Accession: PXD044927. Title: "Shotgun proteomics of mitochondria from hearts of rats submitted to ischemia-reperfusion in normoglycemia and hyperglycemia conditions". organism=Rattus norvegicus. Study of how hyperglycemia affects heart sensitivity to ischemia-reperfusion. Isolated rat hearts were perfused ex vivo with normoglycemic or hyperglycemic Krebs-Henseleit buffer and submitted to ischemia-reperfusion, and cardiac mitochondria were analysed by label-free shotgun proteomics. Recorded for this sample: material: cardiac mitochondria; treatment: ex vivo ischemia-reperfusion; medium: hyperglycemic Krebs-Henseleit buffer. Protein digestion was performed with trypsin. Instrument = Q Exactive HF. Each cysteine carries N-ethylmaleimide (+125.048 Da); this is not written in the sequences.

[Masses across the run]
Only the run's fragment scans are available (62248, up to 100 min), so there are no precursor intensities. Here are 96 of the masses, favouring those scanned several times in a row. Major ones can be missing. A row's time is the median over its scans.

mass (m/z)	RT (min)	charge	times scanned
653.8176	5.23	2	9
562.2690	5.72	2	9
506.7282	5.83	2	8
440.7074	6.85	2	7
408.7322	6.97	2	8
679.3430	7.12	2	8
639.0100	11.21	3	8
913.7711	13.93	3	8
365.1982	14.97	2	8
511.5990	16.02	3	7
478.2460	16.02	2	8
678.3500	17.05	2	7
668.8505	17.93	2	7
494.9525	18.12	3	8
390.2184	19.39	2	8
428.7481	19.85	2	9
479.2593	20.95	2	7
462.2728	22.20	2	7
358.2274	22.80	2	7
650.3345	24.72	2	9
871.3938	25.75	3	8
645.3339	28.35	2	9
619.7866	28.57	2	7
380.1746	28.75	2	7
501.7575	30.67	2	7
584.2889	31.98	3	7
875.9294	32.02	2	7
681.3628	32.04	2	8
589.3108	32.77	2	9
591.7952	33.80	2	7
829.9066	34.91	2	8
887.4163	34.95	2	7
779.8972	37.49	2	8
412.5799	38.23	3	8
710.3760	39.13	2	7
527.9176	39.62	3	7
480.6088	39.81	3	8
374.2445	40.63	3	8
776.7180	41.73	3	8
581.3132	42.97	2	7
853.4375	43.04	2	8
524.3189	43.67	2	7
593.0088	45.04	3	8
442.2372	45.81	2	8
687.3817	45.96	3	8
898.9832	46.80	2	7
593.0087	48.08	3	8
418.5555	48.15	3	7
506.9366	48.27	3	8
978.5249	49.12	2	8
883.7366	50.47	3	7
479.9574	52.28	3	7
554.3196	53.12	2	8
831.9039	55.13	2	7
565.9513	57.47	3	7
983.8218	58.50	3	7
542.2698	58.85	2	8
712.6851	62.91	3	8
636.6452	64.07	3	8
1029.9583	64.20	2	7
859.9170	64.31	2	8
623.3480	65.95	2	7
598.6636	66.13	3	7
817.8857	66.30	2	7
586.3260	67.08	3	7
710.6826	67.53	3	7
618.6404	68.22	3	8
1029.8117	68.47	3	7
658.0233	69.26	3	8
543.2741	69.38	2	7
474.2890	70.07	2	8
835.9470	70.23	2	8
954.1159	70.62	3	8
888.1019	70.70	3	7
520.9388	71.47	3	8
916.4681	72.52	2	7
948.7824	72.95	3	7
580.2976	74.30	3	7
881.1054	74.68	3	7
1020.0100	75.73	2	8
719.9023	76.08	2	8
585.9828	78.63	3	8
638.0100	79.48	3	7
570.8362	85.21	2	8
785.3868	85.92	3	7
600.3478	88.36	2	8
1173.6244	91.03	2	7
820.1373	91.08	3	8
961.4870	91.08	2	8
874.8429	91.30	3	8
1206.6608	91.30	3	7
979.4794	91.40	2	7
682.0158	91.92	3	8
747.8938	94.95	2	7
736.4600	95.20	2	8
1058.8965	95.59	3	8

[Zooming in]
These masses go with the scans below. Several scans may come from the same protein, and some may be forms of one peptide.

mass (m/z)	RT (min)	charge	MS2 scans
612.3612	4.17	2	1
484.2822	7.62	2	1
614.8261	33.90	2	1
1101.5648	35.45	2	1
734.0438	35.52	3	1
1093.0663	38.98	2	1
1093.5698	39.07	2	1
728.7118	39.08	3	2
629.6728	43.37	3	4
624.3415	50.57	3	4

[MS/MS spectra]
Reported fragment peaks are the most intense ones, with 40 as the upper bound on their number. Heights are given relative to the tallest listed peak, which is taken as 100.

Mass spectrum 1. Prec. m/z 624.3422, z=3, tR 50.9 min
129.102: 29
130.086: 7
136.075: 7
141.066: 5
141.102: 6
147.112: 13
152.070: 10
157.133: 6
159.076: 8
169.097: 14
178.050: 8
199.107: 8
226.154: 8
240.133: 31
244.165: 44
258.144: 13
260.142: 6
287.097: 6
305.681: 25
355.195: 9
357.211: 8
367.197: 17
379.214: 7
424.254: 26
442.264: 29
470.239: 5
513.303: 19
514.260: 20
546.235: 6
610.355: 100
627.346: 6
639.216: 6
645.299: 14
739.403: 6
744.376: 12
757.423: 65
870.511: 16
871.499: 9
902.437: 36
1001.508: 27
Likeliest peptide: GTVVMKDGNVIFPAPTPK, 99%
Source protein: proton-translocating NAD(P)(+) transhydrogenase (Nnt, A0A8I6A0P0)
Ions assigned: 129.102 = y1-H2O; 130.086 = y1-NH3; 141.066 = b2-H2O; 141.102 = int(PA-CO); 147.112 = y1; 159.076 = b2; 169.097 = int(PA); 199.107 = int(PT); 226.154 = y2-H2O; 240.133 = b3-H2O; 244.165 = y2; 258.144 = b3; 260.142 = int(MK); 287.097 = int(DGN); 305.681 = y6++; 357.211 = b4; 367.197 = int(PAPT); 379.214 = y7++; 424.254 = y4-H2O; 442.264 = y4; 470.239 = b5-H2O; 513.303 = y5; 610.355 = y6; 757.423 = y7; 870.511 = y8; 902.437 = b9; 1001.508 = b10

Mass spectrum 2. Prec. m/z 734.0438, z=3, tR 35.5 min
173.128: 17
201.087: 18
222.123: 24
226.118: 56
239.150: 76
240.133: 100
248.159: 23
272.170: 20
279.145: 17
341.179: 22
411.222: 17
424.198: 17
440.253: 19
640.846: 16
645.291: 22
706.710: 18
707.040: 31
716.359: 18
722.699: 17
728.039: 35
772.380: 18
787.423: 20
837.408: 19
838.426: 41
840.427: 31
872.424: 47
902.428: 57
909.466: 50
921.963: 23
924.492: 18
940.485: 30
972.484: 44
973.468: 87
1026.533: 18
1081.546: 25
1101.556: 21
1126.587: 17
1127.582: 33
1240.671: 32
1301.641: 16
Likeliest peptide: QKTVAELEAEKAGTVSM[+15.9949]YTK, 99%
Source protein: proton-translocating NAD(P)(+) transhydrogenase (Nnt, A0A8I6A0P0)
Ions assigned: 201.087 = int(AE); 239.150 = b2-H2O; 240.133 = b2-NH3; 248.159 = y2; 341.179 = b3-NH3; 411.222 = y3; 440.253 = b4-NH3; 640.846 = b12-H2O++; 645.291 = y5; 728.039 = prec-H2O+++; 772.380 = y14++; 838.426 = y8-CH4SO; 840.427 = y16-CH4SO++; 872.424 = y16++; 902.428 = y8; 909.466 = y9-CH4SO; 921.963 = y17++; 940.485 = y18-CH4SO++; 972.484 = y18++; 973.468 = y9; 1081.546 = b10-H2O; 1101.556 = y10; 1301.641 = y12

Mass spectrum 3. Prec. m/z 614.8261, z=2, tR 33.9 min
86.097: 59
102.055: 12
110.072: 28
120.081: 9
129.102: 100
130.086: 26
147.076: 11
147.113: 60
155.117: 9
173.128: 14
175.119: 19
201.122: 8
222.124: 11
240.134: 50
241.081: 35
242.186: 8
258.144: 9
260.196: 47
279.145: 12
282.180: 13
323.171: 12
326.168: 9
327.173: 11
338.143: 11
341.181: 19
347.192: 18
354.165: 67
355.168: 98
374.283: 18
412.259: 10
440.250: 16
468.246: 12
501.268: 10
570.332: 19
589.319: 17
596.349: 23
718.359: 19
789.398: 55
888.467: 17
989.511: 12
Likeliest peptide: [-17.0265]-QKTVAELEAEK, 99%
Source protein: proton-translocating NAD(P)(+) transhydrogenase (Nnt, A0A8I6A0P0)
Ions assigned: 86.097 = L/I immonium; 102.055 = E immonium; 129.102 = y1-H2O; 130.086 = y1-NH3; 147.113 = y1; 173.128 = int(TV-CO); 201.122 = int(TV); 222.124 = b2-H2O; 240.134 = b2; 258.144 = y2-H2O; 323.171 = b3-H2O; 341.181 = b3; 347.192 = y3; 440.250 = b4; 468.246 = b9-H2O++; 589.319 = y5; 718.359 = y6; 789.398 = y7; 888.467 = y8; 989.511 = y9

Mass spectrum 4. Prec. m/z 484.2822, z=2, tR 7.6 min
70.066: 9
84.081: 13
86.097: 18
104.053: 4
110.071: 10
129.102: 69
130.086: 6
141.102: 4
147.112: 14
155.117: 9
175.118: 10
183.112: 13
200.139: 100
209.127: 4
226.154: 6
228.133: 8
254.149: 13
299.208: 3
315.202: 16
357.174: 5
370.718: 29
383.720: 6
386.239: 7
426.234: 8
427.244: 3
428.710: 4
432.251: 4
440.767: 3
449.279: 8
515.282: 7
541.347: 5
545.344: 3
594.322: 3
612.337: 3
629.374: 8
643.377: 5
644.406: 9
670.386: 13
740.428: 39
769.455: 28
Likeliest peptide: NIPKEAPAK, 99%
Source protein: proton-translocating NAD(P)(+) transhydrogenase (Nnt, A0A8I6A0P0)
Ions assigned: 70.066 = P immonium; 84.081 = K-NH3 immonium; 86.097 = L/I immonium; 129.102 = y1-H2O; 130.086 = y1-NH3; 147.112 = y1; 200.139 = a2; 226.154 = int(PK); 228.133 = b2; 315.202 = y3; 370.718 = y7++; 386.239 = y4; 426.234 = int(PKEA); 515.282 = y5; 594.322 = int(PKEAPA); 643.377 = y6; 740.428 = y7

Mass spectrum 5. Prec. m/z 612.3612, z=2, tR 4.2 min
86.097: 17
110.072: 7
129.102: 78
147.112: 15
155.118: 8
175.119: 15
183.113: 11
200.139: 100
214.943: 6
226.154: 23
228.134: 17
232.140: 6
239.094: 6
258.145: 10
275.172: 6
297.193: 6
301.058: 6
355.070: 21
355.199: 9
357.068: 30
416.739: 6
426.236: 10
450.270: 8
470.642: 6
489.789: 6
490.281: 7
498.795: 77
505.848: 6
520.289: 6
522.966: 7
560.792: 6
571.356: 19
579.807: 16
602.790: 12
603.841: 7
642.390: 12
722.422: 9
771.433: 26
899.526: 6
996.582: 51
Relative to scan 4, the neutral mass is about 256.16 Da heavier. Shared peaks include that scan's b2 and y1. Moved by the same mass: that scan's y3 to 571.356 (y5 here), y4 to 642.390 (y6 here), y5 to 771.433 (y7 here), y6 to 899.526 (y8 here), y7 to 996.582 (y9 here).
Likeliest peptide: NIPKEAPAKQK, 98%
Source protein: proton-translocating NAD(P)(+) transhydrogenase (Nnt, A0A8I6A0P0)
Ions assigned: 86.097 = L/I immonium; 129.102 = y1-H2O; 147.112 = y1; 200.139 = a2; 226.154 = int(PK); 228.134 = b2; 258.145 = y2-NH3; 275.172 = y2; 297.193 = a3; 355.199 = int(PKE); 426.236 = int(PKEA); 450.270 = y8++; 489.789 = y9-H2O++; 490.281 = y9-NH3++; 498.795 = y9++; 571.356 = y5; 603.841 = prec-NH3++; 642.390 = y6; 771.433 = y7; 899.526 = y8; 996.582 = y9

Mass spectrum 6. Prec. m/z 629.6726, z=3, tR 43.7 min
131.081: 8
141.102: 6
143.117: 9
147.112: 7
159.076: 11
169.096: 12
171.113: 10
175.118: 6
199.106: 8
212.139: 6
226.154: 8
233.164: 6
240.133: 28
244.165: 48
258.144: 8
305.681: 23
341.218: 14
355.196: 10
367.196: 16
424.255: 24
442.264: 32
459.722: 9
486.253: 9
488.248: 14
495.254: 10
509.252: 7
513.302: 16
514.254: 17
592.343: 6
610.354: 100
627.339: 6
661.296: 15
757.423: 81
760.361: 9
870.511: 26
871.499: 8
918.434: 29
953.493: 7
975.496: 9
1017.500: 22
Compared with scan 1, the neutral mass is about 15.99 Da heavier. Recurring here: scan 1's y1, y2, y4, y5, y6, y6++, y7 and y8. Moved by the same mass: that scan's b9 to 918.434, b10 to 1017.500.
Likeliest peptide: GTVVM[+15.9949]KDGNVIFPAPTPK, 99%
Source protein: proton-translocating NAD(P)(+) transhydrogenase (Nnt, A0A8I6A0P0)
Ions assigned: 131.081 = a2; 141.102 = int(PA-CO); 147.112 = y1; 159.076 = b2; 169.096 = int(PA); 171.113 = int(PT-CO); 199.106 = int(PT); 226.154 = y2-H2O; 240.133 = b3-H2O; 244.165 = y2; 258.144 = b3; 305.681 = y6++; 367.196 = int(PAPT); 424.255 = y4-H2O; 442.264 = y4; 459.722 = b9++; 509.252 = b10++; 513.302 = y5; 592.343 = y6-H2O; 610.354 = y6; 757.423 = y7; 870.511 = y8; 918.434 = b9; 1017.500 = b10

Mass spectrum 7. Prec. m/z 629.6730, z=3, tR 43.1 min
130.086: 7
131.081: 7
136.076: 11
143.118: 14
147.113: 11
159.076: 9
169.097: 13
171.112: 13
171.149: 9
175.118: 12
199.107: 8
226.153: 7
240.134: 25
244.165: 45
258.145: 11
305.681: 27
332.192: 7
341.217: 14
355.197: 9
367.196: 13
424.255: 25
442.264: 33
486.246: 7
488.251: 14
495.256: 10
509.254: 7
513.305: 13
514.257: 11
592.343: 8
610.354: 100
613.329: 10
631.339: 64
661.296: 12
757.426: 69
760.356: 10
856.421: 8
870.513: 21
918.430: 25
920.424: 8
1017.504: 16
The same precursor as scan 6. Shared peaks include that scan's y1, y2, y4, y5, y6, y6++, y7 and y8.
Likeliest peptide: GTVVM[+15.9949]KDGNVIFPAPTPK, 99%
Source protein: proton-translocating NAD(P)(+) transhydrogenase (Nnt, A0A8I6A0P0)
Ions assigned: 130.086 = y1-NH3; 131.081 = a2; 147.113 = y1; 159.076 = b2; 169.097 = int(PA); 171.112 = int(PT-CO); 199.107 = int(PT); 226.153 = y2-H2O; 240.134 = b3-H2O; 244.165 = y2; 258.145 = b3; 305.681 = y6++; 367.196 = int(PAPT); 424.255 = y4-H2O; 442.264 = y4; 509.254 = b10++; 513.305 = y5; 592.343 = y6-H2O; 610.354 = y6; 757.426 = y7; 870.513 = y8; 918.430 = b9; 1017.504 = b10

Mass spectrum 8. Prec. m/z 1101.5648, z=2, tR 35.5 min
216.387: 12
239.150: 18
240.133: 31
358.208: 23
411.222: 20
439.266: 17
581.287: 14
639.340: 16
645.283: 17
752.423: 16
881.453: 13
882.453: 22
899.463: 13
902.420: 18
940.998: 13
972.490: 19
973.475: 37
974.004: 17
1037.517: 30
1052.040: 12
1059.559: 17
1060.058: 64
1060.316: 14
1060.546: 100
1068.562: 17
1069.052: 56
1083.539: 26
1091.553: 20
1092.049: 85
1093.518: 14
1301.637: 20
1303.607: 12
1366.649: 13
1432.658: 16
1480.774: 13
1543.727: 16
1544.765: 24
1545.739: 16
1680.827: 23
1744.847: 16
Likeliest peptide: QKTVAELEAEKAGTVSM[+15.9949]YTK isolated at M+2, 90%
Source protein: proton-translocating NAD(P)(+) transhydrogenase (Nnt, A0A8I6A0P0)
Ions assigned: 239.150 = b2-H2O; 240.133 = b2-NH3; 358.208 = b3; 411.222 = y3; 439.266 = b4-H2O; 639.340 = b6-H2O; 645.283 = y5; 752.423 = b7-H2O; 882.453 = b8-NH3; 902.420 = y8; 972.490 = y18++; 973.475 = y9; 1068.562 = prec-CH4SO++; 1083.539 = y10-H2O; 1091.553 = prec-H2O++; 1092.049 = prec-NH3++; 1301.637 = y12

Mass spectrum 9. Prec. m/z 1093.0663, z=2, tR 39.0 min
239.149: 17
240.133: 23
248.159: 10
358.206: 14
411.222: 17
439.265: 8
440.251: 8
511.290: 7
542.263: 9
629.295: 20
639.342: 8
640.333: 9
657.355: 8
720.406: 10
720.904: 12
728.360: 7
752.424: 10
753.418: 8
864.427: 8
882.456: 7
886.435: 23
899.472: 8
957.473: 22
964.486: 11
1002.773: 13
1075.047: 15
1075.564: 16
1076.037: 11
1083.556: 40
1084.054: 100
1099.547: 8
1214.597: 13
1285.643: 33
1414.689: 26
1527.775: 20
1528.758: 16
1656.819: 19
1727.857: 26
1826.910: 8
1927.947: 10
Likeliest peptide: QKTVAELEAEKAGTVSMYTK isolated at M+1, 99%
Source protein: proton-translocating NAD(P)(+) transhydrogenase (Nnt, A0A8I6A0P0)
Ions assigned: 239.149 = b2-H2O; 240.133 = b2-NH3; 248.159 = y2; 358.206 = b3; 411.222 = y3; 439.265 = b4-H2O; 440.251 = b4-NH3; 511.290 = b5-NH3; 542.263 = y4; 629.295 = y5; 639.342 = b6-H2O; 640.333 = b6-NH3; 657.355 = b6; 728.360 = y6; 752.424 = b7-H2O; 753.418 = b7-NH3; 864.427 = y16++; 882.456 = b8-NH3; 886.435 = y8; 899.472 = b8; 957.473 = y9; 964.486 = y18++; 1083.556 = prec-H2O++; 1084.054 = prec-NH3++; 1099.547 = b10; 1214.597 = y11; 1285.643 = y12; 1414.689 = y13; 1527.775 = y14; 1656.819 = y15; 1727.857 = y16; 1826.910 = y17; 1927.947 = y18

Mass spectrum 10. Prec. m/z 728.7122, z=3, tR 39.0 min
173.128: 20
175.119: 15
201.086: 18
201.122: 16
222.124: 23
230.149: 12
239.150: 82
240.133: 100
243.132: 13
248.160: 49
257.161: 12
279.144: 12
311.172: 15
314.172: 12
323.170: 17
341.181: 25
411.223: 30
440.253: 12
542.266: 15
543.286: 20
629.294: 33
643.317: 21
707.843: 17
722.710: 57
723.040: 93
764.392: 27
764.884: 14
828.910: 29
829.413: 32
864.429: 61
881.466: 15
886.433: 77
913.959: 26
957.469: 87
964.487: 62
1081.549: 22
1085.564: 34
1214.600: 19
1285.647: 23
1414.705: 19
Relative to scan 2, the neutral mass is about 15.99 Da lighter. The peaks in common include scan 2's y2 and y3. Moved by the same mass: that scan's y5 to 629.294, y8 to 886.433, y9 to 957.469, y10 to 1085.564, y12 to 1285.647.
Likeliest peptide: QKTVAELEAEKAGTVSMYTK, 99%
Source protein: proton-translocating NAD(P)(+) transhydrogenase (Nnt, A0A8I6A0P0)
Ions assigned: 173.128 = int(TV-CO); 201.086 = int(AE); 201.122 = int(TV); 230.149 = y2-H2O; 239.150 = b2-H2O; 240.133 = b2-NH3; 243.132 = int(EL); 248.160 = y2; 257.161 = b2; 314.172 = int(AEL); 341.181 = b3-NH3; 411.223 = y3; 440.253 = b4-NH3; 542.266 = y4; 543.286 = y10++; 629.294 = y5; 707.843 = y13++; 722.710 = prec-H2O+++; 723.040 = prec-NH3+++; 764.392 = y14++; 828.910 = y15++; 829.413 = y7; 864.429 = y16++; 881.466 = b8-H2O; 886.433 = y8; 913.959 = y17++; 957.469 = y9; 964.487 = y18++; 1081.549 = b10-H2O; 1085.564 = y10; 1214.600 = y11; 1285.647 = y12

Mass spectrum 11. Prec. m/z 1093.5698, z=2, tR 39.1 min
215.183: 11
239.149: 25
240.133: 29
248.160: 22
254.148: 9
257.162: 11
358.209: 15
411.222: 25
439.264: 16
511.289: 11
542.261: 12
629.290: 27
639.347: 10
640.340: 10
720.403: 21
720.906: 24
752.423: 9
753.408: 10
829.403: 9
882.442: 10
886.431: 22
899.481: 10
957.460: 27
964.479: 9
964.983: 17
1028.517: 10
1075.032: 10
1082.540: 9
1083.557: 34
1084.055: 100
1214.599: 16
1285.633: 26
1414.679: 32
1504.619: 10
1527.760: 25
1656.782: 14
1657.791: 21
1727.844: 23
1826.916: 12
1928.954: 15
Likeliest peptide: QKTVAELEAEKAGTVSMYTK isolated at M+2, 99%
Source protein: proton-translocating NAD(P)(+) transhydrogenase (Nnt, A0A8I6A0P0)
Ions assigned: 239.149 = b2-H2O; 240.133 = b2-NH3; 248.160 = y2; 257.162 = b2; 358.209 = b3; 411.222 = y3; 439.264 = b4-H2O; 511.289 = b5-NH3; 542.261 = y4; 629.290 = y5; 639.347 = b6-H2O; 640.340 = b6-NH3; 752.423 = b7-H2O; 753.408 = b7-NH3; 829.403 = y7; 882.442 = b8-NH3; 886.431 = y8; 899.481 = b8; 957.460 = y9; 964.479 = y18++; 964.983 = y18++ iso1; 1028.517 = y19++; 1082.540 = b10-NH3; 1083.557 = prec-H2O++; 1084.055 = prec-NH3++; 1214.599 = y11; 1285.633 = y12; 1414.679 = y13; 1527.760 = y14; 1656.782 = y15; 1657.791 = y15 iso1; 1727.844 = y16; 1826.916 = y17

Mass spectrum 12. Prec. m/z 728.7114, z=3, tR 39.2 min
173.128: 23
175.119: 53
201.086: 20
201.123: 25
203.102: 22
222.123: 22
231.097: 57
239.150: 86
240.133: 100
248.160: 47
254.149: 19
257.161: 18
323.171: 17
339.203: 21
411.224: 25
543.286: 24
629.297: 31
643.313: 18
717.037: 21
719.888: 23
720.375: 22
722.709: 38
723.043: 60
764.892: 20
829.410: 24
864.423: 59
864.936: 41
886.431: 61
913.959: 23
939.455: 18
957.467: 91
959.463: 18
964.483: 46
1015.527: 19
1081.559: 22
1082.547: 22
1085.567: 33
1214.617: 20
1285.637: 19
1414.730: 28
The same precursor as scan 10 and at about the same time. The peaks in common include scan 10's y9, y10, y10++, y11, y12, y16++, y17++ and y18++.
Likeliest peptide: QKTVAELEAEKAGTVSMYTK, 99%
Source protein: proton-translocating NAD(P)(+) transhydrogenase (Nnt, A0A8I6A0P0)
Ions assigned: 173.128 = int(TV-CO); 201.086 = int(AE); 201.123 = int(TV); 239.150 = b2-H2O; 240.133 = b2-NH3; 248.160 = y2; 257.161 = b2; 411.224 = y3; 543.286 = y10++; 629.297 = y5; 719.888 = b14-H2O++; 720.375 = b14-NH3++; 722.709 = prec-H2O+++; 723.043 = prec-NH3+++; 829.410 = y7; 864.423 = y16++; 886.431 = y8; 913.959 = y17++; 939.455 = y9-H2O; 957.467 = y9; 964.483 = y18++; 1081.559 = b10-H2O; 1082.547 = b10-NH3; 1085.567 = y10; 1214.617 = y11; 1285.637 = y12

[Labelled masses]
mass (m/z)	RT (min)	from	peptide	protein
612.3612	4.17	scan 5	NIPKEAPAKQK	Nnt
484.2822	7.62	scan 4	NIPKEAPAK	Nnt
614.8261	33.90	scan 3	[-17.0265]-QKTVAELEAEK	Nnt
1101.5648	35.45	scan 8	QKTVAELEAEKAGTVSM[+15.9949]YTK isolated at M+2	Nnt
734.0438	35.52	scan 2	QKTVAELEAEKAGTVSM[+15.9949]YTK	Nnt
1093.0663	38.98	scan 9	QKTVAELEAEKAGTVSMYTK isolated at M+1	Nnt
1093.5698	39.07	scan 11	QKTVAELEAEKAGTVSMYTK isolated at M+2	Nnt
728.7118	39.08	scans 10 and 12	QKTVAELEAEKAGTVSMYTK	Nnt
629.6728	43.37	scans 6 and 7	GTVVM[+15.9949]KDGNVIFPAPTPK	Nnt
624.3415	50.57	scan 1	GTVVMKDGNVIFPAPTPK	Nnt

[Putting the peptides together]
- Scans 1, 2, 3, 4, 5, 6, 7, 8, 9, 10, 11 and 12: 5 peptides of proton-translocating NAD(P)(+) transhydrogenase (Nnt, A0A8I6A0P0). These scans cover residues 480-526 of its 1141 residues.